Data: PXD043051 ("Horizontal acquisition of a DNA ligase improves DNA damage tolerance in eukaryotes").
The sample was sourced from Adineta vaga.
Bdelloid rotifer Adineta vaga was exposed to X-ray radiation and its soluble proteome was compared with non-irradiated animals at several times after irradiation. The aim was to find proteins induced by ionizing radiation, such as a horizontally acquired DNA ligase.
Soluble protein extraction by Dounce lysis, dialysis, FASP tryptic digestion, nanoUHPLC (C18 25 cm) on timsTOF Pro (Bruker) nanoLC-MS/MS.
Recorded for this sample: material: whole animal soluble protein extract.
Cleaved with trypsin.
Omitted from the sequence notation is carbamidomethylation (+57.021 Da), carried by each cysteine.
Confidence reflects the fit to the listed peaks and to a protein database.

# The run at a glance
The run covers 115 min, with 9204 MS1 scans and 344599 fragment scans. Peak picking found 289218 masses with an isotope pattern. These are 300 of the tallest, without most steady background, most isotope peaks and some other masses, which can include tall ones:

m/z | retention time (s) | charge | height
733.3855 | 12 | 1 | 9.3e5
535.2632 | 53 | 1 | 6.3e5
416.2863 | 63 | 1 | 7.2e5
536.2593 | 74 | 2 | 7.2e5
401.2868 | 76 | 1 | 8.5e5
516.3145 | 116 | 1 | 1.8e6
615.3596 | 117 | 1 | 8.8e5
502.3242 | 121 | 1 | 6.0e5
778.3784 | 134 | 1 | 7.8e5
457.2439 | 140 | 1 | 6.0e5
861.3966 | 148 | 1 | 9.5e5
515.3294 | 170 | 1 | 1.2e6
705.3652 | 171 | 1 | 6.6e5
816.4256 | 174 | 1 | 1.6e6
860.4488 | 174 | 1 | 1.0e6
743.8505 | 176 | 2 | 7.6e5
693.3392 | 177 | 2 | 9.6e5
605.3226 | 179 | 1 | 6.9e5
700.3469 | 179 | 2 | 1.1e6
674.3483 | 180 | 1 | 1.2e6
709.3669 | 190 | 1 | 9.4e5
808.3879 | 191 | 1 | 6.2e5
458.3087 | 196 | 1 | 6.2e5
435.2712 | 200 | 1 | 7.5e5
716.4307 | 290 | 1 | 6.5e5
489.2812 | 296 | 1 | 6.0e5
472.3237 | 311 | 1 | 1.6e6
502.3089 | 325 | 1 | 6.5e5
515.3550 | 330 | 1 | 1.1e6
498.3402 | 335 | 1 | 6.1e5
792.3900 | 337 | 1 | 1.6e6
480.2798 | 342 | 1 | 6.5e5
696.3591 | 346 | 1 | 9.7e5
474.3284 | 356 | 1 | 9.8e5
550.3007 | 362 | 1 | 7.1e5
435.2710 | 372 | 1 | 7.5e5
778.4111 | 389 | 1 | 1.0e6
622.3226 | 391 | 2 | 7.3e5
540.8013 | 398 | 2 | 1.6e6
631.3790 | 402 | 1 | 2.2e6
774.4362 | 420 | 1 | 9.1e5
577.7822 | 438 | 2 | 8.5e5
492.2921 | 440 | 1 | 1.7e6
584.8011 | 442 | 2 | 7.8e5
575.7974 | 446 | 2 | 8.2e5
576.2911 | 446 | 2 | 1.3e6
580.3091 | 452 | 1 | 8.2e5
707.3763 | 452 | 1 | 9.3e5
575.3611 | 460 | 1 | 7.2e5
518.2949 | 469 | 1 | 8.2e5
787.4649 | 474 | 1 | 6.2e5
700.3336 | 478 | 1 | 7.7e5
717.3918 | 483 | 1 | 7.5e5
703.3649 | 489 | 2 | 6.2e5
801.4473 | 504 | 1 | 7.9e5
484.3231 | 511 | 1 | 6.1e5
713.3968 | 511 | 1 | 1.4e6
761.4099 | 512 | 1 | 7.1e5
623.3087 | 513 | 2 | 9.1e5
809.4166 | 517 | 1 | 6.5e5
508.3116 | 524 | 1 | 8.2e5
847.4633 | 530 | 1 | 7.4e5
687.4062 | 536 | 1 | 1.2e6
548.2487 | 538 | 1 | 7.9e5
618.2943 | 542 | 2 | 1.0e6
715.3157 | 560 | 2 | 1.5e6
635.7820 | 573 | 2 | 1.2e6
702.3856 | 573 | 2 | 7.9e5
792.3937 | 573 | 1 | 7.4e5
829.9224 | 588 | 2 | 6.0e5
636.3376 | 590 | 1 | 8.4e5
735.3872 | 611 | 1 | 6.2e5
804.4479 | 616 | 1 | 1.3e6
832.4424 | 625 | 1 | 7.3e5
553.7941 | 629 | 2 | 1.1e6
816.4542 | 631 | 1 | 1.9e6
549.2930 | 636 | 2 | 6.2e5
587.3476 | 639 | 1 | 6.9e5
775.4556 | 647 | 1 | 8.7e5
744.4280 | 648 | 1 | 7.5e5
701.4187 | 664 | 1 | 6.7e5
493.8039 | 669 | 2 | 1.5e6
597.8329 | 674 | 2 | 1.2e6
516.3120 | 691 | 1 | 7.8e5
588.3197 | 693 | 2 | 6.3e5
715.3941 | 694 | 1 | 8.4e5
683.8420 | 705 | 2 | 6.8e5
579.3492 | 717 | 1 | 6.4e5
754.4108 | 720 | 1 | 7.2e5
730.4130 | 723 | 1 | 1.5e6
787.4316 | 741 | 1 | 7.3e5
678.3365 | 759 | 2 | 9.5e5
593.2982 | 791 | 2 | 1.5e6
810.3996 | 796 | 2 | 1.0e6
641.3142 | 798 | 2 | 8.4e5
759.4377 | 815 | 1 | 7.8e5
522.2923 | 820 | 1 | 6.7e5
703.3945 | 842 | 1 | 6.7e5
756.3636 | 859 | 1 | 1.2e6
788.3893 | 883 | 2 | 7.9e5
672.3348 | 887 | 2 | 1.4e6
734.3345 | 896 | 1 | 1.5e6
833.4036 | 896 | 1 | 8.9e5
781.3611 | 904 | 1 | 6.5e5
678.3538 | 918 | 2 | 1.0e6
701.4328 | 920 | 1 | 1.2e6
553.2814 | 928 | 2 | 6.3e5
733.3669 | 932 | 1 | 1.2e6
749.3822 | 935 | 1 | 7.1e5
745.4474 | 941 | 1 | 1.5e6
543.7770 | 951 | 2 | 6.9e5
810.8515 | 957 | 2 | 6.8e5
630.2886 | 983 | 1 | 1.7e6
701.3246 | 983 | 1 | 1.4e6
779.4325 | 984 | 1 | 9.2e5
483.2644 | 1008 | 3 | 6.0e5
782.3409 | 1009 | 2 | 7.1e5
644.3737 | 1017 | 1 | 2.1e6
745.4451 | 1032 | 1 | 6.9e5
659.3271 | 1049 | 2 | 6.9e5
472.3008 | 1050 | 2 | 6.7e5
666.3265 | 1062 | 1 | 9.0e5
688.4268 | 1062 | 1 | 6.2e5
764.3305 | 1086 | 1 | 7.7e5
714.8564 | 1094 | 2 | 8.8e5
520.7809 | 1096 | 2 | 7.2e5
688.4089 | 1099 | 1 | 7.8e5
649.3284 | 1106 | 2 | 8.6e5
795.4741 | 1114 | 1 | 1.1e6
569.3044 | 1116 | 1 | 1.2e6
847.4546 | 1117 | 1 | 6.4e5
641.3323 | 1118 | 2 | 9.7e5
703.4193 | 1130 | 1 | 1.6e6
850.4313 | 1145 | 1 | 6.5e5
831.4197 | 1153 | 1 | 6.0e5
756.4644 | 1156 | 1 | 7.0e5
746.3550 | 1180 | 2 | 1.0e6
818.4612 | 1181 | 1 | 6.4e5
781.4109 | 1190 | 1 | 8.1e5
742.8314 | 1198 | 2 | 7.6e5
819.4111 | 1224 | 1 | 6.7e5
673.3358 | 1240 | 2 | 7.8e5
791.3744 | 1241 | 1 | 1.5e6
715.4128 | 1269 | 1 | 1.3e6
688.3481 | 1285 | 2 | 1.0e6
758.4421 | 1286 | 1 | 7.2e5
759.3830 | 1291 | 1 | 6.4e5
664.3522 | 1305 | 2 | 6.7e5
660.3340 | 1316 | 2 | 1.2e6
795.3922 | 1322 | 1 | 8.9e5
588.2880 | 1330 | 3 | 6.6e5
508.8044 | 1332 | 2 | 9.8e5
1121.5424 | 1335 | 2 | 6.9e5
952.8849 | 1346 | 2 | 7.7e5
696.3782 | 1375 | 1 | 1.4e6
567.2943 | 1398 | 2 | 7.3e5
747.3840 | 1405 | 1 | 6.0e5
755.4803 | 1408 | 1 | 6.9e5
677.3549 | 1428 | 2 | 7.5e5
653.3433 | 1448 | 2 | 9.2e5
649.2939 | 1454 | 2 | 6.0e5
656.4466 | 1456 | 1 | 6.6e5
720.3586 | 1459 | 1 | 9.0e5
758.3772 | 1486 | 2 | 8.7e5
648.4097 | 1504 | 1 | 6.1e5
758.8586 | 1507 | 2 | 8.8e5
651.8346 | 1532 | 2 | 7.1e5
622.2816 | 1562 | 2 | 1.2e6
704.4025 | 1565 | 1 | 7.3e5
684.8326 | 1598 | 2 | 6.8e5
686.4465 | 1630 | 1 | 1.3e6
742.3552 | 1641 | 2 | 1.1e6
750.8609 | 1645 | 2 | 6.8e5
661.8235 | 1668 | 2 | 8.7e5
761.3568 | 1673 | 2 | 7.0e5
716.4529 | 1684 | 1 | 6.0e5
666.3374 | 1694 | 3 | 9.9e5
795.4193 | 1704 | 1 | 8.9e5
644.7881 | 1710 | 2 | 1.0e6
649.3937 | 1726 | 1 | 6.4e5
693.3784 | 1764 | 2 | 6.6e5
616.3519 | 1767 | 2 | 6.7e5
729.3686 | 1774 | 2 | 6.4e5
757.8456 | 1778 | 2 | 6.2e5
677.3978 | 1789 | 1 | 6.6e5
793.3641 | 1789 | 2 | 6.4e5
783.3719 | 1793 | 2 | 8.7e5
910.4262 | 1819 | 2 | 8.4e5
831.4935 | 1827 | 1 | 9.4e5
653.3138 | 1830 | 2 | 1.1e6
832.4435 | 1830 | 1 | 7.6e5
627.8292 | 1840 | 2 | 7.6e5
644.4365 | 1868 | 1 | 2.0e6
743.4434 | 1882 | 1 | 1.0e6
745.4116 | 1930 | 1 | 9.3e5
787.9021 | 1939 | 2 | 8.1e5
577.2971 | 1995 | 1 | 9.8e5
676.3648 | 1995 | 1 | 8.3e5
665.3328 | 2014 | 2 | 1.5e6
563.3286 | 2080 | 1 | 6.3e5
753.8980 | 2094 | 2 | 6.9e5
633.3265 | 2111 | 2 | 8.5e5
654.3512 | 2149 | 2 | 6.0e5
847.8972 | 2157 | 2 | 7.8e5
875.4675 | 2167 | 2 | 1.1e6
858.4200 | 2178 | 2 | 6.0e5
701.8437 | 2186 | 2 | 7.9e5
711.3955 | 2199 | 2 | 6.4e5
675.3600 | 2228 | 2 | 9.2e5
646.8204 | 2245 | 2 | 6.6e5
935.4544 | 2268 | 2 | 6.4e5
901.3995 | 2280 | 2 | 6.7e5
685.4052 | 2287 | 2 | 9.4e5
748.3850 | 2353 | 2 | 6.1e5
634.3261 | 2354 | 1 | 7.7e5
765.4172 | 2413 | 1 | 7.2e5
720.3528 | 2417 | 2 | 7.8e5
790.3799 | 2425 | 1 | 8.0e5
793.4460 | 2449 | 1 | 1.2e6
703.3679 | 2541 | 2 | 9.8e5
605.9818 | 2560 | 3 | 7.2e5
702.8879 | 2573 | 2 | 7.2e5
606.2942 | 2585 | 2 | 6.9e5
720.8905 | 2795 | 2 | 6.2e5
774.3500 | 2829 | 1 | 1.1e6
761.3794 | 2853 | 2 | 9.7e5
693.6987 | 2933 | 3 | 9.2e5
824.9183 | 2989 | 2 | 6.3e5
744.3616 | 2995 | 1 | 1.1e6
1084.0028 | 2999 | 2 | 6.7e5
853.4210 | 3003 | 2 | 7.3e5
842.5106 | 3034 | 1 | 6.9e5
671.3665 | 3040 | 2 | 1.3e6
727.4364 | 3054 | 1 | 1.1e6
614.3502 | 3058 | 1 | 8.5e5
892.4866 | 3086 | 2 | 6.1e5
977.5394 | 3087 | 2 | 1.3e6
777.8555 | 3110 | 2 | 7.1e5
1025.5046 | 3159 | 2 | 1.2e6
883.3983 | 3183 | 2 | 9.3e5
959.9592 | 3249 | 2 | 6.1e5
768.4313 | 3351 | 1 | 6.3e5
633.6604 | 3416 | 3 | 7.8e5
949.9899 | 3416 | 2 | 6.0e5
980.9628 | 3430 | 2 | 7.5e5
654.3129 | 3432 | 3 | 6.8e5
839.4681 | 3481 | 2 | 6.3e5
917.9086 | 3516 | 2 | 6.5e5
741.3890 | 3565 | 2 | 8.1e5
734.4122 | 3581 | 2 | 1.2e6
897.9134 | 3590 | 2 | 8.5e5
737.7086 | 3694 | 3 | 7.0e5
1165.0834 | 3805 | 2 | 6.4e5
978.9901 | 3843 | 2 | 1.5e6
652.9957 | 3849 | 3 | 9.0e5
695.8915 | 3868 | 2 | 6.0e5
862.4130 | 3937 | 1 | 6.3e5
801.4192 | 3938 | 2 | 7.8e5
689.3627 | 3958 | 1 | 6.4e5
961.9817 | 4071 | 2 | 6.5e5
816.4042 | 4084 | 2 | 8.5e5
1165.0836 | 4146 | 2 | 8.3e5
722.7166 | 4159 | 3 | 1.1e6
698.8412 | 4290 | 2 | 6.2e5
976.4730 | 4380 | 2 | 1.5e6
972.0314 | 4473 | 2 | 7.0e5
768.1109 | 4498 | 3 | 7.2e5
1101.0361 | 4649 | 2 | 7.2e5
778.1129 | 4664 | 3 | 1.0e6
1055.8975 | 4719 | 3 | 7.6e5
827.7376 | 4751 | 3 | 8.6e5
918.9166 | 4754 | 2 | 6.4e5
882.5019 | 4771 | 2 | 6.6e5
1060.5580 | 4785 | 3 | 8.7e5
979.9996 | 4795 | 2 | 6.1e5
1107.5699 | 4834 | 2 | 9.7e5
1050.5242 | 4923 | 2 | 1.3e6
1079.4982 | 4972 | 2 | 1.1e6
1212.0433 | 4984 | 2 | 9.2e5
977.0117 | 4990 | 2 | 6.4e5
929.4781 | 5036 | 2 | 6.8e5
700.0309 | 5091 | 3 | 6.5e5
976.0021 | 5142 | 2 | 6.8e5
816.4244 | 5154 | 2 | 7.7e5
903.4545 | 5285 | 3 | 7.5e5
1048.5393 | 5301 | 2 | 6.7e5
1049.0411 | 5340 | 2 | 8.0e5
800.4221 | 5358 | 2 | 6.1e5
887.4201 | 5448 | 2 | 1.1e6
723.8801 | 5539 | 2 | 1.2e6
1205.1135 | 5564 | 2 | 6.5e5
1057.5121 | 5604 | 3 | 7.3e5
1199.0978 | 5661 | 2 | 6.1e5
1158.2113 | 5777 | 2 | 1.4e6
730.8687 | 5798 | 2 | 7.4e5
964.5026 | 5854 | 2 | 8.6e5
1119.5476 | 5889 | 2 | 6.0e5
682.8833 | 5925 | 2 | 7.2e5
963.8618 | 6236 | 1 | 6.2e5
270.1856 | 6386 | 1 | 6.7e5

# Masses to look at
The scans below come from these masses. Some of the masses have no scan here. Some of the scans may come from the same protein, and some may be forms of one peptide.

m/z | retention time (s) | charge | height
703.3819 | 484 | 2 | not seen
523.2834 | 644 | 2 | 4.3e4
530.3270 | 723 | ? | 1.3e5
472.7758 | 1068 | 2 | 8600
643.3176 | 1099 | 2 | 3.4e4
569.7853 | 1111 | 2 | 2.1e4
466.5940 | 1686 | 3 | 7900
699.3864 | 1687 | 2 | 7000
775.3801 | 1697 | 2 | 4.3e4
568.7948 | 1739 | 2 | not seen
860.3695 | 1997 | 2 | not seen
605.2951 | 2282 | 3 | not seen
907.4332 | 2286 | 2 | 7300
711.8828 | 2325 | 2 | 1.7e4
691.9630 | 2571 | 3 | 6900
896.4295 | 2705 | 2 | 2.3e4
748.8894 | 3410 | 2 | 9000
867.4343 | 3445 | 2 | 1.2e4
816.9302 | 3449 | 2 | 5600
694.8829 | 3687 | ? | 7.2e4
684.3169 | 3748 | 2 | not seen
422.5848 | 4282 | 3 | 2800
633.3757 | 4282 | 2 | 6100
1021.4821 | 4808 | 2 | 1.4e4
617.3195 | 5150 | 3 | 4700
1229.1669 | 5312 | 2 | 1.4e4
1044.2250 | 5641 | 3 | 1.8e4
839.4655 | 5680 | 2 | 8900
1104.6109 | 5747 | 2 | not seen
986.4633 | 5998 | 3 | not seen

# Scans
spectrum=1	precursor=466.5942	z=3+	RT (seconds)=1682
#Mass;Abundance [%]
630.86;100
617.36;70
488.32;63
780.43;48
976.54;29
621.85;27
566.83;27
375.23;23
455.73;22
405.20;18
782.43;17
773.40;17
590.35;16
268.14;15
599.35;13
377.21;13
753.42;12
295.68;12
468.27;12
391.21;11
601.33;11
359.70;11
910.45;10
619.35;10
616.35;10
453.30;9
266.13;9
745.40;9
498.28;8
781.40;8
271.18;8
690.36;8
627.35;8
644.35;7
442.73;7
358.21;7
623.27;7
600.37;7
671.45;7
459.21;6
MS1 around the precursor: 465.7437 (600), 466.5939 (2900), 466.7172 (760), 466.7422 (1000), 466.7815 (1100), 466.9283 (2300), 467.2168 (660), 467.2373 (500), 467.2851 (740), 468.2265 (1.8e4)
Matched peaks:
mz,ion
375.23,y3 +SLR
488.32,y4 +L
617.36,y5 +E
780.43,y6 +Y
976.54,y8 +PV
566.83,y9²⁺ +R
630.86,y10²⁺ +Q
266.13,b2 +HQ
781.40,b6
391.21,b6²⁺
910.45,b7 +E
455.73,b7²⁺
271.18,y2-NH3
358.21,y3-NH3
599.35,y5-H2O
621.85,y10-H2O²⁺
405.20,b3-NH3
753.42,a6
Ranked matches:
1) HQRPVYELSLR [near certain, 99%]
Protein: S1 motif domain-containing protein (EDS130_LOCUS7952, A0A813X210, Adineta ricciae)

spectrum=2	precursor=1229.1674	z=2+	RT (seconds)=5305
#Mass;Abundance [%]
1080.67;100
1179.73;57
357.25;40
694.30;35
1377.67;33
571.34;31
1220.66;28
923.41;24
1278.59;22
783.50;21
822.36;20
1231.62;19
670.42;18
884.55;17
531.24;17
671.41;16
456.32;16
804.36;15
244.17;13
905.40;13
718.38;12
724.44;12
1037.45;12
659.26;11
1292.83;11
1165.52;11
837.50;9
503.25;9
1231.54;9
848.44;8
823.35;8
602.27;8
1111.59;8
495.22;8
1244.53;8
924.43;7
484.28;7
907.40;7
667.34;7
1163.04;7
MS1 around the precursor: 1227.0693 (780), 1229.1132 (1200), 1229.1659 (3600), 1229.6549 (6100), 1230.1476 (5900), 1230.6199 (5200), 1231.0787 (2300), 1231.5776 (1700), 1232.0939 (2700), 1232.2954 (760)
Matched peaks: none
Ranked matches: not identified

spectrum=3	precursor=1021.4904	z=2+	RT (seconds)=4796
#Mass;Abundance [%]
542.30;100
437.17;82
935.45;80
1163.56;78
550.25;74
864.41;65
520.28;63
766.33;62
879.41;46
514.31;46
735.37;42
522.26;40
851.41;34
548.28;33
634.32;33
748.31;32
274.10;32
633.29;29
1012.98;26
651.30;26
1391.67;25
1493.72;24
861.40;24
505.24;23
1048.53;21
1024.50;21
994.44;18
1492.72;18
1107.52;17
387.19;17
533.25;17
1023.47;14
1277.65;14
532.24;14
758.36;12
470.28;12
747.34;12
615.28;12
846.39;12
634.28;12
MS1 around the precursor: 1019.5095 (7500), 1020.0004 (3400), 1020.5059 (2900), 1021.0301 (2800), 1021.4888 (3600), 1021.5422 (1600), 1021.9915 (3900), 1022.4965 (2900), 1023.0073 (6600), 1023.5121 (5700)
Matched peaks:
mz,ion
520.28,y4
634.32,y5 +N
735.37,y6 +T
864.41,y7 +E
935.45,y8 +A
1048.53,y9 +L
1163.56,y10 +N(deam)
1391.67,y12 +DI
1492.72,y13 +T
274.10,b3 +SGE
437.17,b4 +Y
550.25,b5 +I
651.30,b6 +T
766.33,b7 +D
879.41,b8 +I
994.44,b9 +N(deam)
1107.52,b10 +L
846.39,y7-H2O
532.24,b5-H2O
633.29,b6-H2O
748.31,b7-H2O
861.40,b8-H2O
522.26,a5
851.41,a8
1012.98,p-NH3²⁺
1493.72,y13 iso1
Ranked matches:
1) SGEYITDIN(deam)LAETNPFEK [near certain, 99%]
Protein: Uncharacterized protein (EDS130_LOCUS30395, A0A815DDK9, Adineta ricciae)

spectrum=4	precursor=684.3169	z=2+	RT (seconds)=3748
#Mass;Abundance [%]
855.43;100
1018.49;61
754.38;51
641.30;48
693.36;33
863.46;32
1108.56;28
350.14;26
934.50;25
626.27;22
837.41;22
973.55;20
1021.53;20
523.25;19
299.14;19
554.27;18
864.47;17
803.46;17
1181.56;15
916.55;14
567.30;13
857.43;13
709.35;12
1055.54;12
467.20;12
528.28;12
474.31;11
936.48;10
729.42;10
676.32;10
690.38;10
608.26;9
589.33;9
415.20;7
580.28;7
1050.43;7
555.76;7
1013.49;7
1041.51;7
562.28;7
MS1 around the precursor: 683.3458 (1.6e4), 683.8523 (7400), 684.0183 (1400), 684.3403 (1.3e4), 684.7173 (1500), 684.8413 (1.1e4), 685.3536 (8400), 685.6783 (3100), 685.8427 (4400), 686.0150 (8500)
Matched peaks:
mz,ion
554.27,y4
641.30,y5 +S
754.38,y6 +L
855.43,y7 +T
1018.49,y8 +Y
1181.56,y9 +Y
350.14,b3 +GEY
837.41,y7-H2O
Ranked matches:
1) GEYYTLSMFEK [near certain, 99%]
Protein: S1 motif domain-containing protein (EDS130_LOCUS7952, A0A813X210, Adineta ricciae)

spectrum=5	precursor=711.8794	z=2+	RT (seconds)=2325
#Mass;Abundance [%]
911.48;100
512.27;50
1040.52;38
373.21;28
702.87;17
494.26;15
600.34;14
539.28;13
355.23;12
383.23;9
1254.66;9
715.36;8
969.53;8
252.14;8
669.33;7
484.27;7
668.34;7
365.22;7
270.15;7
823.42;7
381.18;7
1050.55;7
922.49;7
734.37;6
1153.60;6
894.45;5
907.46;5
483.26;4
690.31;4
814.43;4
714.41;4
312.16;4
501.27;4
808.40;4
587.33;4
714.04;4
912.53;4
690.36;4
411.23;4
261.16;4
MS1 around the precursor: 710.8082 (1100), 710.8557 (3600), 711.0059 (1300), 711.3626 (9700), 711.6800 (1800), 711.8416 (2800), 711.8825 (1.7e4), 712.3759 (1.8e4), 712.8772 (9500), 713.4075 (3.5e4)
Matched peaks:
mz,ion
373.21,y3 +PEK
501.27,y4 +Q
600.34,y5 +V
715.36,y6 +D
814.43,y7 +V
911.48,y8 +P
1040.52,y9 +E
1254.66,y11 +TI
270.15,b3 +PAT
383.23,b4 +I
512.27,b5 +E
823.42,b8 +PVD
922.49,b9 +V
1050.55,b10 +Q
483.26,y4-H2O
894.45,y8-NH3
252.14,b3-H2O
365.22,b4-H2O
494.26,b5-H2O
355.23,a4
484.27,a5
702.87,p-H2O²⁺
312.16,PVD internal
411.23,PVDV internal
539.28,PVDVQ internal
Ranked matches:
1) PATIEPVDVQPEK [near certain, 99%]
Protein: Uncharacterized protein (EDS130_LOCUS30395, A0A815DDK9, Adineta ricciae)

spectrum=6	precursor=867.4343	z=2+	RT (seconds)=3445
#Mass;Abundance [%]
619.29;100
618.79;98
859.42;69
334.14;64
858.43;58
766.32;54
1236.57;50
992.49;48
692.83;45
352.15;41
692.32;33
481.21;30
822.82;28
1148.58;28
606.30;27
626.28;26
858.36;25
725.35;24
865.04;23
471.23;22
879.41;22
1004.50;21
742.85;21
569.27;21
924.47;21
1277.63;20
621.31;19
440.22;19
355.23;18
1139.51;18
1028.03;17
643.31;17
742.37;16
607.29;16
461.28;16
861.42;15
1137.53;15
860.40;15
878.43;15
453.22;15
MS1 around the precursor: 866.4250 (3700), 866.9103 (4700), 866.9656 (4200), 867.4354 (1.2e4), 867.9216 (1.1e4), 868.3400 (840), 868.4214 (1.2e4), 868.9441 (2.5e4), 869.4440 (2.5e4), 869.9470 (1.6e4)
Matched peaks: none
Ranked matches: not identified

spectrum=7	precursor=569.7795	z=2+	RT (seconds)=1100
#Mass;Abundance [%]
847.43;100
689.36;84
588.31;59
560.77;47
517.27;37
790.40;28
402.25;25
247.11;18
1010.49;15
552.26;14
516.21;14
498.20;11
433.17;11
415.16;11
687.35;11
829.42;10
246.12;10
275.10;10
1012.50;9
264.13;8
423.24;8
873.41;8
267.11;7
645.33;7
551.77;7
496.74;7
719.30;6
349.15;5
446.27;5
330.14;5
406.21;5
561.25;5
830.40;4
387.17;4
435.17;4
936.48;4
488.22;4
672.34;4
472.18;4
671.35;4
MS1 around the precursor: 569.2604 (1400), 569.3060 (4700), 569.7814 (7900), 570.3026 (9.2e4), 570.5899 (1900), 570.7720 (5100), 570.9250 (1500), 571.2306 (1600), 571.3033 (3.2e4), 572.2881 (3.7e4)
Matched peaks:
mz,ion
402.25,y3 +LNR
517.27,y4 +D
588.31,y5 +A
689.36,y6 +T
790.40,y7 +T
847.43,y8 +G
1010.49,y9 +Y
349.15,b3 +QYG
671.35,y6-H2O
672.34,y6-NH3
829.42,y8-H2O
830.40,y8-NH3
496.74,y9-H2O²⁺
275.10,b2-NH3
433.17,b4-NH3
719.30,b7-H2O
264.13,a2
560.77,p-H2O²⁺
Ranked matches:
1) QYGTTADLNR [near certain, 99%]
Protein: S1 motif domain-containing protein (EDS130_LOCUS7952, A0A813X210, Adineta ricciae)

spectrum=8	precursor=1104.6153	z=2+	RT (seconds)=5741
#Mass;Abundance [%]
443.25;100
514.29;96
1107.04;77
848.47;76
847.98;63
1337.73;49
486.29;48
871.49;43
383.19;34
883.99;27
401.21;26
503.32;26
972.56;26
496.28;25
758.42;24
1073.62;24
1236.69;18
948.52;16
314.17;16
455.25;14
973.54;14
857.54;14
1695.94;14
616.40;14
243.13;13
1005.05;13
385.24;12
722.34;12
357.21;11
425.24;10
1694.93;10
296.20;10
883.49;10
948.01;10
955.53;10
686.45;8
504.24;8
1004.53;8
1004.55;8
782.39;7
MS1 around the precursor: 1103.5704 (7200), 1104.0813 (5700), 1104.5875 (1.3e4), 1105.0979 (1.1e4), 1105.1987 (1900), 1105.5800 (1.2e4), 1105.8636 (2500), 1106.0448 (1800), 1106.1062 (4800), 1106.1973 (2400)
Matched peaks: none
Ranked matches: no reliable match

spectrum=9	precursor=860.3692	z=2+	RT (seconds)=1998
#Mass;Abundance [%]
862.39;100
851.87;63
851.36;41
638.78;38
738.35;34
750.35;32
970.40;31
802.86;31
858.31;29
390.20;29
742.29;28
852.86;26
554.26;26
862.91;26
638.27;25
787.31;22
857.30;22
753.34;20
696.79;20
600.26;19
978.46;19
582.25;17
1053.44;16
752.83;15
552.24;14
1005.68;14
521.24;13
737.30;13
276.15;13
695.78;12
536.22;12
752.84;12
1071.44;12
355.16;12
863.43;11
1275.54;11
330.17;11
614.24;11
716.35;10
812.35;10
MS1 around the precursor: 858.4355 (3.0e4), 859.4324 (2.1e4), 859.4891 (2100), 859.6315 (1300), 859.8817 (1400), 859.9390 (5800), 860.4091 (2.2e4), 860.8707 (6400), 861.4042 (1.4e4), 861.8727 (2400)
Matched peaks:
mz,ion
276.15,y2 +EK
390.20,y3 +N
521.24,y4 +M
750.35,y6 +TQ
863.43,y7 +I
978.46,y8 +D
1275.54,y10 +HC
638.27,y10²⁺
695.78,y11²⁺ +D
802.86,y13²⁺ +TL
330.17,b3 +DTL
582.25,b5 +DH
742.29,b6 +C
857.30,b7 +D
970.40,b8 +I
1071.44,b9 +T
536.22,b9²⁺
600.26,b10²⁺ +Q
787.31,b13²⁺ +MNE
1053.44,b9-H2O
554.26,a5
851.36,p-H2O²⁺
851.87,p-NH3²⁺
638.78,y10²⁺ iso1
Ranked matches:
1) DTLDHCDITQMNEK [near certain, 99%]
Protein: Uncharacterized protein (EDS130_LOCUS30395, A0A815DDK9, Adineta ricciae)

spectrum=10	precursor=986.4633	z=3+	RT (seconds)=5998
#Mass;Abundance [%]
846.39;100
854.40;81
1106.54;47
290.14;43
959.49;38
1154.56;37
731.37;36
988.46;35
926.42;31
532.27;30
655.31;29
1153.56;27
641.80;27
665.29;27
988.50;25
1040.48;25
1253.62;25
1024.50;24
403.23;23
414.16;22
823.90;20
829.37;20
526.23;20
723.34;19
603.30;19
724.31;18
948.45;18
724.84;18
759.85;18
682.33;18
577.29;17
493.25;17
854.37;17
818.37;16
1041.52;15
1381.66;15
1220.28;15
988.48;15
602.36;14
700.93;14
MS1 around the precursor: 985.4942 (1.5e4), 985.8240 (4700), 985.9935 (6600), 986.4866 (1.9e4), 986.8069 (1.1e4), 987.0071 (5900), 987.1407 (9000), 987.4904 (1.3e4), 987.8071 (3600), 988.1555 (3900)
Matched peaks: none
Ranked matches: no confident match

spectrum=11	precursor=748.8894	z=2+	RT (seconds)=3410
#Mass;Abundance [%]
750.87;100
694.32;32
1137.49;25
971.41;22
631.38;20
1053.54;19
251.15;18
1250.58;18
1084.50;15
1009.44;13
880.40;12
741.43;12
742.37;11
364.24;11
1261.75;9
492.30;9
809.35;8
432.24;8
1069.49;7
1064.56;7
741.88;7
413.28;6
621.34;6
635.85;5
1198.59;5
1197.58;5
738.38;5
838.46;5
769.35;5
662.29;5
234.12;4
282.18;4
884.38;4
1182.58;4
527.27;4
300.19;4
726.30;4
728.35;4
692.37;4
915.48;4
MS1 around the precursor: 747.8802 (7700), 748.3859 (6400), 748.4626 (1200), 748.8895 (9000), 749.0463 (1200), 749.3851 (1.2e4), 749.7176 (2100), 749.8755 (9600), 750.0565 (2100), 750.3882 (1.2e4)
Matched peaks:
mz,ion
769.35,y6
884.38,y7 +D
971.41,y8 +S
1084.50,y9 +I
1197.58,y10 +I
300.19,b3 +VTV
413.28,b4 +I
694.32,y5-H2O
282.18,b3-H2O
1198.59,y10 iso1
Ranked matches:
1) VTVIISDGCEYLK [very likely, 90%]
Protein: Spermidine synthase (XAT740_LOCUS31226, A0A815H2A7, Adineta ricciae)
Apparently also in the isolation window: DTAAHYEPALLPEPNHVMLK (3+), giving y7 838.46, y9 1064.56, b10 1069.49, b11 1182.58

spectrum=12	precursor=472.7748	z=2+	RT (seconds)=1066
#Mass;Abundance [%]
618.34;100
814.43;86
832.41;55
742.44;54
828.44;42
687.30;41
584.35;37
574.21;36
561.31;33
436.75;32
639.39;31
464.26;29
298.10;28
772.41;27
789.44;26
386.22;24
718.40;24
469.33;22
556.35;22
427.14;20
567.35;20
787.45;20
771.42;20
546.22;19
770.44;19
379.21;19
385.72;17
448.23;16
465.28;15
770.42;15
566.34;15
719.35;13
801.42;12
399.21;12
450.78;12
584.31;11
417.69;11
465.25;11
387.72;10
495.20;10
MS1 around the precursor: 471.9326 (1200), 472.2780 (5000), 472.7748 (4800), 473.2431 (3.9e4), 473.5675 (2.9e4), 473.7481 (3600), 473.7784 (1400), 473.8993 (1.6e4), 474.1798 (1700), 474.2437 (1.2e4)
Matched peaks:
mz,ion
448.23,y3 +SWR
561.31,y4 +L
618.34,y5 +G
387.72,y6²⁺ +R
584.35,b6
770.44,b7 +W
385.72,b7²⁺
379.21,y6-NH3²⁺
828.44,y7-NH3
566.34,b6-H2O
556.35,a6
742.44,a7
464.26,p-NH3²⁺
Ranked matches:
1) VARGLSWR [very likely, 95%]
Protein: Uncharacterized protein (EDS130_LOCUS30395, A0A815DDK9, Adineta ricciae)

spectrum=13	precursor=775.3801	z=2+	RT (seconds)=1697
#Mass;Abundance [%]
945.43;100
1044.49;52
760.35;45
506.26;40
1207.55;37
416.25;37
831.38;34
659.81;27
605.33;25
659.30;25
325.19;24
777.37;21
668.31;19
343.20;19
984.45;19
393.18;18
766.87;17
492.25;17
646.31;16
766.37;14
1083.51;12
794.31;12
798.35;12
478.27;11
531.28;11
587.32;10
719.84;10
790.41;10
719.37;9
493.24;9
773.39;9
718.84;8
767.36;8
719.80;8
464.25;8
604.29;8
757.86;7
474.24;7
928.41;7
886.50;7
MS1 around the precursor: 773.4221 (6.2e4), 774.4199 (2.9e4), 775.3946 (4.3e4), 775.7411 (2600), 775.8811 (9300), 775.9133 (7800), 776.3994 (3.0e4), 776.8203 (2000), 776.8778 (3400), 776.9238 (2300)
Matched peaks: none
Ranked matches: no reliable match

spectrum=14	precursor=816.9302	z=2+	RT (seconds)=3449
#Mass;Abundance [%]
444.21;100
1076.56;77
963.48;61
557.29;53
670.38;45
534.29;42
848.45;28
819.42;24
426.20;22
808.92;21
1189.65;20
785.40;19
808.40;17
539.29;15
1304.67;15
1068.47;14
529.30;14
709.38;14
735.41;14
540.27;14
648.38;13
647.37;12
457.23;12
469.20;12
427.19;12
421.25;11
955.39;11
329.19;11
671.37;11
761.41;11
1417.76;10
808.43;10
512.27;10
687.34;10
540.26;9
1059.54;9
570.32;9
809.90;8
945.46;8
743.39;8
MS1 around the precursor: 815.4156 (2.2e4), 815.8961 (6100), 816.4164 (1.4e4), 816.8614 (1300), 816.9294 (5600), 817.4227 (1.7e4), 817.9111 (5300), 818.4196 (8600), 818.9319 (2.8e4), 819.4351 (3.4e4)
Matched peaks:
mz,ion
534.29,y5
647.37,y6 +I
761.41,y7 +N
848.45,y8 +S
963.48,y9 +D
1076.56,y10 +L
1189.65,y11 +I
1304.67,y12 +D
329.19,b3 +INT
444.21,b4 +D
557.29,b5 +I
670.38,b6 +L
785.40,b7 +D
945.46,y9-H2O
1059.54,y10-NH3
426.20,b4-H2O
427.19,b4-NH3
539.29,b5-H2O
540.27,b5-NH3
529.30,a5
808.40,p-NH3²⁺
Ranked matches:
1) INTDILDSNISQTAK [near certain, 98%]
Protein: Uncharacterized protein (EDS130_LOCUS30395, A0A815DDK9, Adineta ricciae)

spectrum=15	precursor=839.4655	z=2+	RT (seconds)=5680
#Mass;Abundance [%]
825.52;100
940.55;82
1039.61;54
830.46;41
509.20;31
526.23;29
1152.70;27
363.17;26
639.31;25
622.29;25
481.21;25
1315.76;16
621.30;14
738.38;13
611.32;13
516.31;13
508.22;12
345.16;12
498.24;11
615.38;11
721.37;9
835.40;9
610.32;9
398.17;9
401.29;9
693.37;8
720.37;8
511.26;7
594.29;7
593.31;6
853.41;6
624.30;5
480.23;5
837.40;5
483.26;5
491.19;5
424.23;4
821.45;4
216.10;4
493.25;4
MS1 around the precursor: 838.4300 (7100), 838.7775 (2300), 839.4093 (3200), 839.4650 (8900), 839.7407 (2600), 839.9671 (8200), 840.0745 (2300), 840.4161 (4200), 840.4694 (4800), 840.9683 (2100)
Matched peaks:
mz,ion
401.29,y3 +IIR
516.31,y4 +D
615.38,y5 +V
825.52,y7 +PI
940.55,y8 +D
1039.61,y9 +V
1152.70,y10 +L
1315.76,y11 +Y
216.10,b2 +QS
363.17,b3 +F
526.23,b4 +Y
639.31,b5 +L
738.38,b6 +V
853.41,b7 +D
345.16,b3-H2O
508.22,b4-H2O
509.20,b4-NH3
621.30,b5-H2O
622.29,b5-NH3
720.37,b6-H2O
835.40,b7-H2O
498.24,a4
611.32,a5
830.46,p-H2O²⁺
398.17,SFY internal
424.23,FYL internal
511.26,SFYL internal
Ranked matches:
1) QSFYLVDPIVDIIR [near certain, 99%]
Protein: Uncharacterized protein (EDS130_LOCUS30395, A0A815DDK9, Adineta ricciae)

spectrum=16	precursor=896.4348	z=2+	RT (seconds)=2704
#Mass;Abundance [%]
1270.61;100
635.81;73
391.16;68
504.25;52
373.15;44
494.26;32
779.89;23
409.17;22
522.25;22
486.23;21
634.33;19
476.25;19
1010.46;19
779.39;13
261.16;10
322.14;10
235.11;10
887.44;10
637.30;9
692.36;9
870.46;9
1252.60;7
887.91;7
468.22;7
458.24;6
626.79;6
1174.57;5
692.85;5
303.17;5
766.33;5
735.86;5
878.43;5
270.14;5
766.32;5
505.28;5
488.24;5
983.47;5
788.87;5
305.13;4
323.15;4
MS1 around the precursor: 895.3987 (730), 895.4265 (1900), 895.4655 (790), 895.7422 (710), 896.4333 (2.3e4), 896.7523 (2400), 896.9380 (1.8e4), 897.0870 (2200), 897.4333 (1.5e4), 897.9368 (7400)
Matched peaks: none
Ranked matches: no reliable match

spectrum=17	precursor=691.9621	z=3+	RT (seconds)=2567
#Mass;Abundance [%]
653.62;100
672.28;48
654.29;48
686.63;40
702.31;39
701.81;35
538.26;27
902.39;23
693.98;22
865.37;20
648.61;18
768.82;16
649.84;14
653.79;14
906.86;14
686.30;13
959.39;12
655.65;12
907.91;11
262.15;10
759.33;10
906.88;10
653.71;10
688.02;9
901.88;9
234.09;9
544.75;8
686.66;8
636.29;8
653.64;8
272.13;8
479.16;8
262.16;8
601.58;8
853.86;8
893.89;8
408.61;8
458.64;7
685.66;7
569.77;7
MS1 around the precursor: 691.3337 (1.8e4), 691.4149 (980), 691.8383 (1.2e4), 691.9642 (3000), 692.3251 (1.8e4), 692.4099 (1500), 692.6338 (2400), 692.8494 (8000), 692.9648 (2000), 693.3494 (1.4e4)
Matched peaks:
mz,ion
865.37,y7
636.29,y10²⁺ +SYR
701.81,y11²⁺ +M
901.88,y15²⁺
653.62,y16³⁺ +R
272.13,b2 +DR
672.28,b6
653.79,b11²⁺
702.31,y11²⁺ iso1
Ranked matches:
1) DRPGMDMSYRPSDFEDR [very likely, 90%]
Protein: Uncharacterized protein (EDS130_LOCUS30395, A0A815DDK9, Adineta ricciae)

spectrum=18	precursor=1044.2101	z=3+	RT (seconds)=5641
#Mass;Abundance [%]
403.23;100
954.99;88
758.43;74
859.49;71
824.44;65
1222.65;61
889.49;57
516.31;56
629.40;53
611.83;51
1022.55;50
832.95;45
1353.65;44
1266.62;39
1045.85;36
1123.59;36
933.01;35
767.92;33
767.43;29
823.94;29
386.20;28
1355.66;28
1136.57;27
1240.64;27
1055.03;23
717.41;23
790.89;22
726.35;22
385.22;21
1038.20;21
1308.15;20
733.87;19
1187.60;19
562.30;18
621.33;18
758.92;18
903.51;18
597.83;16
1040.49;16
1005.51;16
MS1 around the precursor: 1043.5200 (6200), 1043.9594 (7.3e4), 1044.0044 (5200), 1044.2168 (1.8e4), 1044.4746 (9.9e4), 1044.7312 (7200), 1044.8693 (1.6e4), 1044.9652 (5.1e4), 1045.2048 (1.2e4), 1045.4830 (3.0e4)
Matched peaks:
mz,ion
403.23,y3 +QQK
516.31,y4 +I
629.40,y5 +L
758.43,y6 +E
859.49,y7 +T
1022.55,y8 +Y
1266.62,y10 +DE
1353.65,y11 +S
733.87,y12²⁺ +I
954.99,y16²⁺
889.49,b8
1222.65,b11 +GYI
611.83,b11²⁺
767.43,b14²⁺ +PLT
832.95,b15²⁺ +M
933.01,b17²⁺ +IS
1055.03,b19²⁺ +DE
1136.57,b20²⁺ +Y
1308.15,b23²⁺ +TEL
385.22,y3-H2O
386.20,y3-NH3
1005.51,y8-NH3
758.92,b14-NH3²⁺
823.94,b15-H2O²⁺
824.44,b15-NH3²⁺
1038.20,p-H2O³⁺
Ranked matches:
1) VSLPHQNIGYIPLTMISDEYTELIQQK [very likely, 90%]
Protein: a variant or close relative of S1 motif domain-containing protein (EDS130_LOCUS7952, A0A813X210, Adineta ricciae)

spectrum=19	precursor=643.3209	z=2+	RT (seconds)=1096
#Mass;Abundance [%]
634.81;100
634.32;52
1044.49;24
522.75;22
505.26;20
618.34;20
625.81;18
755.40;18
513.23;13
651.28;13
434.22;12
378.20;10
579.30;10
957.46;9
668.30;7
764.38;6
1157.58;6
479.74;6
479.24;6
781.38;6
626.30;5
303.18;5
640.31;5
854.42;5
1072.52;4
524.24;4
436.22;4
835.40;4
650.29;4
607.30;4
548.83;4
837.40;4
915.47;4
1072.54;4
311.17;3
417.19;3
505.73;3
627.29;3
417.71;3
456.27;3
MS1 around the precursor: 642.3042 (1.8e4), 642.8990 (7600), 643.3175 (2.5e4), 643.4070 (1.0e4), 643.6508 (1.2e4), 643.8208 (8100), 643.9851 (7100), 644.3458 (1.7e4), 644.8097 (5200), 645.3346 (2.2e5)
Matched peaks:
mz,ion
303.18,y2 +QR
434.22,y3 +M
505.26,y4 +A
618.34,y5 +L
755.40,y6 +H
378.20,y6²⁺
957.46,y8 +SD
479.24,y8²⁺
1044.49,y9 +S
522.75,y9²⁺
1157.58,y10 +L
579.30,y10²⁺
668.30,b6
781.38,b7 +L
417.19,y3-NH3
311.17,b3-H2O
513.23,b5-H2O
650.29,b6-H2O
651.28,b6-NH3
835.40,b8-NH3
417.71,b8-H2O²⁺
640.31,a6
634.32,p-H2O²⁺
634.81,p-NH3²⁺
479.74,y8²⁺ iso1
Ranked matches:
1) QLSSDHLAMQR [near certain, 99%]
Protein: Uncharacterized protein (EDS130_LOCUS30395, A0A815DDK9, Adineta ricciae)

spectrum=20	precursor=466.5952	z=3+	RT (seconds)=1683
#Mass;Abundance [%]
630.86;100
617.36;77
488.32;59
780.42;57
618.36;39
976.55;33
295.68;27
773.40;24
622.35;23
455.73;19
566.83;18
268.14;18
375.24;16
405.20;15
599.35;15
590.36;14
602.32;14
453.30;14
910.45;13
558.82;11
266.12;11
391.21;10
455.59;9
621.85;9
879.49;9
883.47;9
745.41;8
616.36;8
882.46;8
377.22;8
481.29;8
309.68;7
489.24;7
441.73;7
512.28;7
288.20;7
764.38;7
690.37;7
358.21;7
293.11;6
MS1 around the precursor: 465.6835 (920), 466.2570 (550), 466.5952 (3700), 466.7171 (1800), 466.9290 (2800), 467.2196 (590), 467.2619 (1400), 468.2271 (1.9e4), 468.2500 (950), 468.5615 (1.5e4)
Same precursor as scan 1 and at about the same time. Recurring here: that scan's b7²⁺, y3, y4, y5, y6, y8, y9²⁺ and y10²⁺.
Matched peaks:
mz,ion
288.20,y2 +LR
375.24,y3 +S
488.32,y4 +L
617.36,y5 +E
780.42,y6 +Y
879.49,y7 +V
976.55,y8 +P
566.83,y9²⁺ +R
630.86,y10²⁺ +Q
266.12,b2 +HQ
618.36,b5 +RPV
309.68,b5²⁺
391.21,b6²⁺ +Y
910.45,b7 +E
455.73,b7²⁺
512.28,b8²⁺ +L
358.21,y3-NH3
599.35,y5-H2O
621.85,y10-H2O²⁺
622.35,y10-NH3²⁺
405.20,b3-NH3
764.38,b6-NH3
590.36,a5
882.46,a7
293.11,YE internal
481.29,QRPV internal
489.24,PVYE internal
602.32,PVYEL internal
883.47,a7 iso1
Ranked matches:
1) HQRPVYELSLR [near certain, 99%]
Protein: S1 motif domain-containing protein (EDS130_LOCUS7952, A0A813X210, Adineta ricciae)

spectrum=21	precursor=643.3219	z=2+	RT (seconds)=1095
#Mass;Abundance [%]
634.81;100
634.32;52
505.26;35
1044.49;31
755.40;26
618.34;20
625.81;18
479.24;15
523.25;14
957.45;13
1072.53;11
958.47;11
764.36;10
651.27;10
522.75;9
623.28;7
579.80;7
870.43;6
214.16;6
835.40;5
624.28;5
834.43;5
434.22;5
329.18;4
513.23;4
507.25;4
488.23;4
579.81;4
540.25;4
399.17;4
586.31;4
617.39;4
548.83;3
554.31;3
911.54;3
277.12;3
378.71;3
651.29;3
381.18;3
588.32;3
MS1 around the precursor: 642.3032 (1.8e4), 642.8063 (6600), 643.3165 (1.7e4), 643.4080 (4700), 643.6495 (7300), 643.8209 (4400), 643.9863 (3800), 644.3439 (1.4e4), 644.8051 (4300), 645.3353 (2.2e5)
The same precursor as scan 19 and at about the same time. Recurring here: that scan's y3, y4, y5, y6, y8, y8²⁺, y9 and y9²⁺.
Matched peaks:
mz,ion
434.22,y3 +MQR
505.26,y4 +A
618.34,y5 +L
755.40,y6 +H
870.43,y7 +D
957.45,y8 +S
479.24,y8²⁺
1044.49,y9 +S
522.75,y9²⁺
329.18,b3 +QLS
488.23,y4-NH3
513.23,b5-H2O
651.27,b6-NH3
764.36,b7-NH3
834.43,b8-H2O
835.40,b8-NH3
214.16,a2
634.32,p-H2O²⁺
634.81,p-NH3²⁺
Ranked matches:
1) QLSSDHLAMQR [near certain, 99%]
Protein: Uncharacterized protein (EDS130_LOCUS30395, A0A815DDK9, Adineta ricciae)

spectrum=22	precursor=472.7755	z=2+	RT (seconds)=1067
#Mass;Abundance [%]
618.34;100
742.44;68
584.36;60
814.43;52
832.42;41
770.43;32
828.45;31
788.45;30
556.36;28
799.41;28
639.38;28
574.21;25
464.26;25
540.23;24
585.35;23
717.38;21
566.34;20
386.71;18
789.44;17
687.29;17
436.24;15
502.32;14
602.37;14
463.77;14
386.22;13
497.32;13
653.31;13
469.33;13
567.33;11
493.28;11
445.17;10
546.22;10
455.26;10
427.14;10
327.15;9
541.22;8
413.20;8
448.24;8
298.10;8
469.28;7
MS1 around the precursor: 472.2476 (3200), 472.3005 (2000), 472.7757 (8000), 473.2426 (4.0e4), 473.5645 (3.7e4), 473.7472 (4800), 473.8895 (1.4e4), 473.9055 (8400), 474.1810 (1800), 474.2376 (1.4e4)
Same precursor as scan 12 and at about the same time. The peaks in common include that scan's b6, b7, y3 and y5.
Matched peaks:
mz,ion
448.24,y3 +SWR
618.34,y5 +GL
497.32,b5
584.36,b6 +S
770.43,b7 +W
828.45,y7-NH3
566.34,b6-H2O
567.33,b6-NH3
469.33,a5
556.36,a6
742.44,a7
463.77,p-H2O²⁺
464.26,p-NH3²⁺
Ranked matches:
1) VARGLSWR [likely, 65%]
2) none of these [long shot, 35%]
Protein: Uncharacterized protein (EDS130_LOCUS30395, A0A815DDK9, Adineta ricciae), if the peptide is right

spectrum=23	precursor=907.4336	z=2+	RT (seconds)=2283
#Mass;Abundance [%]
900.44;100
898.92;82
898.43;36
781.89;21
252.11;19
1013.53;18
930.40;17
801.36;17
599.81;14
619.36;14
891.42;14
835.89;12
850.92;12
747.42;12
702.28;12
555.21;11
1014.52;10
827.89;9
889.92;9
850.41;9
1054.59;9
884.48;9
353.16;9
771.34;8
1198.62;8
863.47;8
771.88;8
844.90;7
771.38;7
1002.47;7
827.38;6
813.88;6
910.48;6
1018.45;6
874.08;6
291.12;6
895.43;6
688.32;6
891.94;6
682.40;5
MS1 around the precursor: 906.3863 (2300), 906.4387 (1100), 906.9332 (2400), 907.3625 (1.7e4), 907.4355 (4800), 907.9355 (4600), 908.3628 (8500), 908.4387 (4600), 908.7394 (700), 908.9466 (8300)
Matched peaks:
mz,ion
619.36,y5
747.42,y6 +Q
884.48,y7 +H
1013.53,y8 +E
781.89,y13²⁺
850.41,y14²⁺ +H
252.11,b2 +NH
353.16,b3 +T
555.21,b5 +SD
702.28,b6 +F
801.36,b7 +V
930.40,b8 +E
898.43,p-H2O²⁺
898.92,p-NH3²⁺
850.92,y14²⁺ iso1
Ranked matches:
1) NHTSDFVEHQALLM(ox)R [near certain, 99%]
Protein: a variant or close relative of S1 motif domain-containing protein (EDS130_LOCUS7952, A0A813X210, Adineta ricciae)

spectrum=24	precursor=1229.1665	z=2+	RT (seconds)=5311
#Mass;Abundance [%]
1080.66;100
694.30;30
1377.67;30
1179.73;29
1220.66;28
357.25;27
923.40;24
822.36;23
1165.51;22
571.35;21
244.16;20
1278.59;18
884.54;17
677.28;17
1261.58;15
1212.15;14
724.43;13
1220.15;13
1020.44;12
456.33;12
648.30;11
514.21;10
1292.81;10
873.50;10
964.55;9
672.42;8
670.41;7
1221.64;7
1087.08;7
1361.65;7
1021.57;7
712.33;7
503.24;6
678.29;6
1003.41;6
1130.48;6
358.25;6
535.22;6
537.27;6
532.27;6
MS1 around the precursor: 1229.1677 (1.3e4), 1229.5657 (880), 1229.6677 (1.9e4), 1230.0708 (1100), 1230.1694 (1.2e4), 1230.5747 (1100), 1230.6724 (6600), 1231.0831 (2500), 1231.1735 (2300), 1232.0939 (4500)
Matched peaks: none
Ranked matches: unassigned

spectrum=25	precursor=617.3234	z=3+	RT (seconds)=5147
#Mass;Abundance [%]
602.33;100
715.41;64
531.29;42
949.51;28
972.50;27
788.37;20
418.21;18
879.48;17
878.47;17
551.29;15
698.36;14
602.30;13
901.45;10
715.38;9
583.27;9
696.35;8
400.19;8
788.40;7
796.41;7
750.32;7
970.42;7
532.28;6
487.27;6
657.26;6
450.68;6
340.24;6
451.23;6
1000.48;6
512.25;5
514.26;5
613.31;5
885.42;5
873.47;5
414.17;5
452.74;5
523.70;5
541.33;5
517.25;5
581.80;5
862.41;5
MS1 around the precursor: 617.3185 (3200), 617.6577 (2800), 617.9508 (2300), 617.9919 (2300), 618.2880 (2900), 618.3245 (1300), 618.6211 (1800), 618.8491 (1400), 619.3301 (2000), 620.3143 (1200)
Matched peaks:
mz,ion
418.21,y3 +ENR
531.29,y4 +L
602.33,y5 +A
715.41,y6 +L
878.47,y7 +Y
949.51,y8 +A
602.30,b5
788.37,b6 +W
901.45,b7 +I
451.23,b7²⁺
972.50,b8 +A
400.19,y3-H2O
514.26,y4-NH3
873.47,a7
487.27,KLNM internal
879.48,y7 iso1
Ranked matches:
1) DKLNMWIAYLALENR [near certain, 99%]
Protein: S1 motif domain-containing protein (EDS130_LOCUS7952, A0A813X210, Adineta ricciae)

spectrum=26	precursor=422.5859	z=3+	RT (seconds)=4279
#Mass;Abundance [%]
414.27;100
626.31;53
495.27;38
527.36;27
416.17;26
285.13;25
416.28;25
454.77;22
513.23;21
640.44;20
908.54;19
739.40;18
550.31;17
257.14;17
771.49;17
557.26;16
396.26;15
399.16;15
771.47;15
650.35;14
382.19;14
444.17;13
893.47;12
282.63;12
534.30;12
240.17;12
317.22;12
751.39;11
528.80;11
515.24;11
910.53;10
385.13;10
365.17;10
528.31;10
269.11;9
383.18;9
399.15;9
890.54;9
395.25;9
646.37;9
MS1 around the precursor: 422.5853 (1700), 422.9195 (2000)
Matched peaks:
mz,ion
317.22,y3 +GLK
414.27,y4 +P
527.36,y5 +L
640.44,y6 +L
908.54,y8 +HM
454.77,y8²⁺
528.31,y9²⁺ +F
495.27,b4
626.31,b5 +M
739.40,b6 +L
396.26,y4-H2O
257.14,FH-CO internal
269.11,HM internal
285.13,FH internal
416.17,FHM internal
513.23,PFHM internal
Ranked matches:
1) LPFHMLLPGLK [near certain, 99%]
Protein: S1 motif domain-containing protein (EDS130_LOCUS7952, A0A813X210, Adineta ricciae)

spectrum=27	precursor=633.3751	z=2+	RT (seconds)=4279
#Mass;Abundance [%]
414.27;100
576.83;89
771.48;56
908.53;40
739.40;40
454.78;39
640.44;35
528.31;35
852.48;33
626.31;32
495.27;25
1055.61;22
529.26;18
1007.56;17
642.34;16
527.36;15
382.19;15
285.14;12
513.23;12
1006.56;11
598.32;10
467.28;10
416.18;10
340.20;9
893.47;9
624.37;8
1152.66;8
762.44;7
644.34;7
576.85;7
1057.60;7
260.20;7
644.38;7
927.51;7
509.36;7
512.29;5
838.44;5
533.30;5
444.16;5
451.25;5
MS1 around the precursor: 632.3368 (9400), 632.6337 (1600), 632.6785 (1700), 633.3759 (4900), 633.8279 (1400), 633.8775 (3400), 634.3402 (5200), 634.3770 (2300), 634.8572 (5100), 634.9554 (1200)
Same neutral mass as scan 26, at another charge and at about the same time. Shared peaks include scan 26's b5, b6, y4, y5, y6, y8, y8²⁺ and y9²⁺.
Matched peaks:
mz,ion
260.20,y2 +LK
414.27,y4 +PG
527.36,y5 +L
640.44,y6 +L
771.48,y7 +M
908.53,y8 +H
454.78,y8²⁺
1055.61,y9 +F
528.31,y9²⁺
1152.66,y10 +P
576.83,y10²⁺
495.27,b4
626.31,b5 +M
739.40,b6 +L
852.48,b7 +L
1006.56,b9 +PG
340.20,b3-H2O
467.28,a4
598.32,a5
624.37,p-H2O²⁺
285.14,FH internal
382.19,PFH internal
416.18,FHM internal
513.23,PFHM internal
529.26,FHML internal
Ranked matches:
1) LPFHMLLPGLK [near certain, 99%]
Protein: S1 motif domain-containing protein (EDS130_LOCUS7952, A0A813X210, Adineta ricciae)

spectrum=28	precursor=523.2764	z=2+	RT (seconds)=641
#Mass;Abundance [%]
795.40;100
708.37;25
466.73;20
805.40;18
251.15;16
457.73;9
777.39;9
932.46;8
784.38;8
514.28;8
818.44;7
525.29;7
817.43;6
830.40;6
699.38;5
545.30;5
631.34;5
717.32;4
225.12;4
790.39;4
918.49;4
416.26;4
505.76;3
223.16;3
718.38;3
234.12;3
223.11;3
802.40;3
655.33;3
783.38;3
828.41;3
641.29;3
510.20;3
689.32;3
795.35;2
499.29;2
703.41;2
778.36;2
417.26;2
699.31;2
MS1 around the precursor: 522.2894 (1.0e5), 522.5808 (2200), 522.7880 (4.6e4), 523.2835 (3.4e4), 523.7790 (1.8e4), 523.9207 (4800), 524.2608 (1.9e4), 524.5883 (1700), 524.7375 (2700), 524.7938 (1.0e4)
Matched peaks:
mz,ion
416.26,y3 +QIR
545.30,y4 +E
708.37,y5 +Y
795.40,y6 +S
932.46,y7 +H
466.73,y7²⁺
251.15,b2 +IH
777.39,y6-H2O
778.36,y6-NH3
457.73,y7-H2O²⁺
223.16,a2
514.28,p-H2O²⁺
Ranked matches:
1) IHSYEQIR [near certain, 98%]
Protein: Uncharacterized protein (EDS130_LOCUS30395, A0A815DDK9, Adineta ricciae)

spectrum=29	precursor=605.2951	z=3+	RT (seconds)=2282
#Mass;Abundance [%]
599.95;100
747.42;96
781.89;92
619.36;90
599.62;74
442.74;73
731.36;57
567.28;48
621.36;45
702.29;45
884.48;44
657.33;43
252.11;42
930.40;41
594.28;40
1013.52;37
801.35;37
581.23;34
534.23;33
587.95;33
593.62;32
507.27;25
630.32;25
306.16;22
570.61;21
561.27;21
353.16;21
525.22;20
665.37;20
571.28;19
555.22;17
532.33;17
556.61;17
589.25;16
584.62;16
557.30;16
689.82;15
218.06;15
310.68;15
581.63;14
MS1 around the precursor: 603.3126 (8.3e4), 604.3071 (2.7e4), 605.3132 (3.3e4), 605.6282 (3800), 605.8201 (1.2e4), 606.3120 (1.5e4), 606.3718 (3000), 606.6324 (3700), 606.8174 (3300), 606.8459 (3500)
Same neutral mass as scan 23, at another charge and at about the same time. The peaks in common include that scan's b6, b7, b8, y5, y6, y7, y8 and y13²⁺.
Matched peaks:
mz,ion
619.36,y5
747.42,y6 +Q
884.48,y7 +H
442.74,y7²⁺
1013.52,y8 +E
507.27,y8²⁺
630.32,y10²⁺ +FV
731.36,y12²⁺ +SD
781.89,y13²⁺ +T
567.28,y14³⁺ +H
252.11,b2 +NH
353.16,b3 +T
555.22,b5 +SD
702.29,b6 +F
801.35,b7 +V
930.40,b8 +E
534.23,b9²⁺ +H
525.22,b9-H2O²⁺
589.25,b10-H2O²⁺
599.62,p-NH3³⁺
599.95,p-NH3³⁺ iso1
Ranked matches:
1) NHTSDFVEHQALLM(ox)R [near certain, 99%]
Protein: a variant or close relative of S1 motif domain-containing protein (EDS130_LOCUS7952, A0A813X210, Adineta ricciae)

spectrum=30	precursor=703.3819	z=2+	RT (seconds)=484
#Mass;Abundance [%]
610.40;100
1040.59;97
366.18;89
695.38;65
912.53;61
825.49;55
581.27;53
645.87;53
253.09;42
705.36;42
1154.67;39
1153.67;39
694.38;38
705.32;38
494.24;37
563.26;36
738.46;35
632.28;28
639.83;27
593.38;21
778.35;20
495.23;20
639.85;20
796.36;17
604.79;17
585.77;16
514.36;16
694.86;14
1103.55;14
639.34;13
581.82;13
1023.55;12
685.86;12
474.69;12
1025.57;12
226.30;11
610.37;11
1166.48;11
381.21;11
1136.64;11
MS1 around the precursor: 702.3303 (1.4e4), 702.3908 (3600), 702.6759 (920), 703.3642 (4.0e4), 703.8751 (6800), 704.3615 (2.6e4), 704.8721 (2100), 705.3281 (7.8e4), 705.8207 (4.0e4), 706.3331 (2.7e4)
Matched peaks:
mz,ion
610.40,y5
738.46,y6 +Q
825.49,y7 +S
912.53,y8 +S
1040.59,y9 +Q
1153.67,y10 +I
645.87,y11²⁺ +H
253.09,b2 +DH
366.18,b3 +I
494.24,b4 +Q
581.27,b5 +S
796.36,b7 +SQ
1103.55,b10 +PPI
593.38,y5-NH3
1023.55,y9-NH3
1136.64,y10-NH3
563.26,b5-H2O
778.35,b7-H2O
694.38,p-H2O²⁺
694.86,p-NH3²⁺
1154.67,y10 iso1
Ranked matches:
1) DHIQSSQPPIRK [near certain, 99%]
Protein: Uncharacterized protein (EDS130_LOCUS30395, A0A815DDK9, Adineta ricciae)

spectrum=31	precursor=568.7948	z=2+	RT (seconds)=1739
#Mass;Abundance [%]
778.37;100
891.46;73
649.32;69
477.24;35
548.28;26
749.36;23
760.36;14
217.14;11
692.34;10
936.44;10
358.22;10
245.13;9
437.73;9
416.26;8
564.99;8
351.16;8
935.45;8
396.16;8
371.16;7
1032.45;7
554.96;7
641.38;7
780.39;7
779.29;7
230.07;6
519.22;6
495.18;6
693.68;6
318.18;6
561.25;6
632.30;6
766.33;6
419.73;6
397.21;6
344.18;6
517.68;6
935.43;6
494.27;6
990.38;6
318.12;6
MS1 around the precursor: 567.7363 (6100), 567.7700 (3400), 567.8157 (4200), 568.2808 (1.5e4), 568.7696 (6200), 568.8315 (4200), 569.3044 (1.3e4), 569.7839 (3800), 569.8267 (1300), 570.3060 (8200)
Matched peaks:
mz,ion
477.24,y5
548.28,y6 +A
649.32,y7 +T
778.37,y8 +E
891.46,y9 +L
245.13,b2 +ML
358.22,b3 +L
632.30,y7-NH3
760.36,y8-H2O
217.14,a2
Ranked matches:
1) MLLETASGGTR with an M+1 precursor [near certain, 99%]
Protein: Uncharacterized protein (EDS130_LOCUS30395, A0A815DDK9, Adineta ricciae)

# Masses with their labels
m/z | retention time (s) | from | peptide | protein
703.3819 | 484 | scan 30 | DHIQSSQPPIRK | Uncharacterized protein (A0A815DDK9)
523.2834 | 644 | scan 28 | IHSYEQIR | Uncharacterized protein (A0A815DDK9)
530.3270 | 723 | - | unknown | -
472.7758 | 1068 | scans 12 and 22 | VARGLSWR | Uncharacterized protein (A0A815DDK9)
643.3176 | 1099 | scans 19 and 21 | QLSSDHLAMQR | Uncharacterized protein (A0A815DDK9)
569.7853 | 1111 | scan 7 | QYGTTADLNR | S1 motif domain-containing protein (A0A813X210)
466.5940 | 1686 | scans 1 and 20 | HQRPVYELSLR | S1 motif domain-containing protein (A0A813X210)
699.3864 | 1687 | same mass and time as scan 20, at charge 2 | HQRPVYELSLR | S1 motif domain-containing protein (A0A813X210)
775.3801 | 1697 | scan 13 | unknown | -
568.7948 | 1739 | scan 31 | MLLETASGGTR with an M+1 precursor | Uncharacterized protein (A0A815DDK9)
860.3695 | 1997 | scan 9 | DTLDHCDITQMNEK | Uncharacterized protein (A0A815DDK9)
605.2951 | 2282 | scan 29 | NHTSDFVEHQALLM(ox)R | a variant or close relative of S1 motif domain-containing protein (A0A813X210)
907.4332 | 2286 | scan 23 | NHTSDFVEHQALLM(ox)R | a variant or close relative of S1 motif domain-containing protein (A0A813X210)
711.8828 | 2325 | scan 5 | PATIEPVDVQPEK | Uncharacterized protein (A0A815DDK9)
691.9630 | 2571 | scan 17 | DRPGMDMSYRPSDFEDR | Uncharacterized protein (A0A815DDK9)
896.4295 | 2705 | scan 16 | unknown | -
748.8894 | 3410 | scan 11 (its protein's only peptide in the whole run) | VTVIISDGCEYLK | Spermidine synthase (A0A815H2A7) (rests on one peptide)
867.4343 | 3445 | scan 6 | unknown | -
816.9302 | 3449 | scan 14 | INTDILDSNISQTAK | Uncharacterized protein (A0A815DDK9)
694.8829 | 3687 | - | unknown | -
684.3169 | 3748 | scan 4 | GEYYTLSMFEK | S1 motif domain-containing protein (A0A813X210)
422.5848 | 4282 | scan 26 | LPFHMLLPGLK | S1 motif domain-containing protein (A0A813X210)
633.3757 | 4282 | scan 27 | LPFHMLLPGLK | S1 motif domain-containing protein (A0A813X210)
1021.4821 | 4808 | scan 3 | SGEYITDIN(deam)LAETNPFEK | Uncharacterized protein (A0A815DDK9)
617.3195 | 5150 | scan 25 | DKLNMWIAYLALENR | S1 motif domain-containing protein (A0A813X210)
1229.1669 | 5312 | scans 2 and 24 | unknown | -
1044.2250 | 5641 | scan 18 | VSLPHQNIGYIPLTMISDEYTELIQQK | a variant or close relative of S1 motif domain-containing protein (A0A813X210)
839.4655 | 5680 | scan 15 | QSFYLVDPIVDIIR | Uncharacterized protein (A0A815DDK9)
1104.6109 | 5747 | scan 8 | unknown | -
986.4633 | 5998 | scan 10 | unknown | -

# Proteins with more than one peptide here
- Scans 1, 4, 7, 18, 20, 23, 25, 26, 27 and 29: 7 peptides of S1 motif domain-containing protein (EDS130_LOCUS7952, A0A813X210, Adineta ricciae) or of its close relatives.
- Scans 3, 5, 9, 12, 14, 15, 17, 19, 21, 28, 30 and 31: 11 peptides of Uncharacterized protein (EDS130_LOCUS30395, A0A815DDK9, Adineta ricciae). These scans cover residues 636-653, 882-892, 1026-1042, 1177-1189, 2634-2645, 2669-2676, 2685-2727, 3008-3015 and 3046-3056 of its 3187 residues. Scan 22 may belong here too.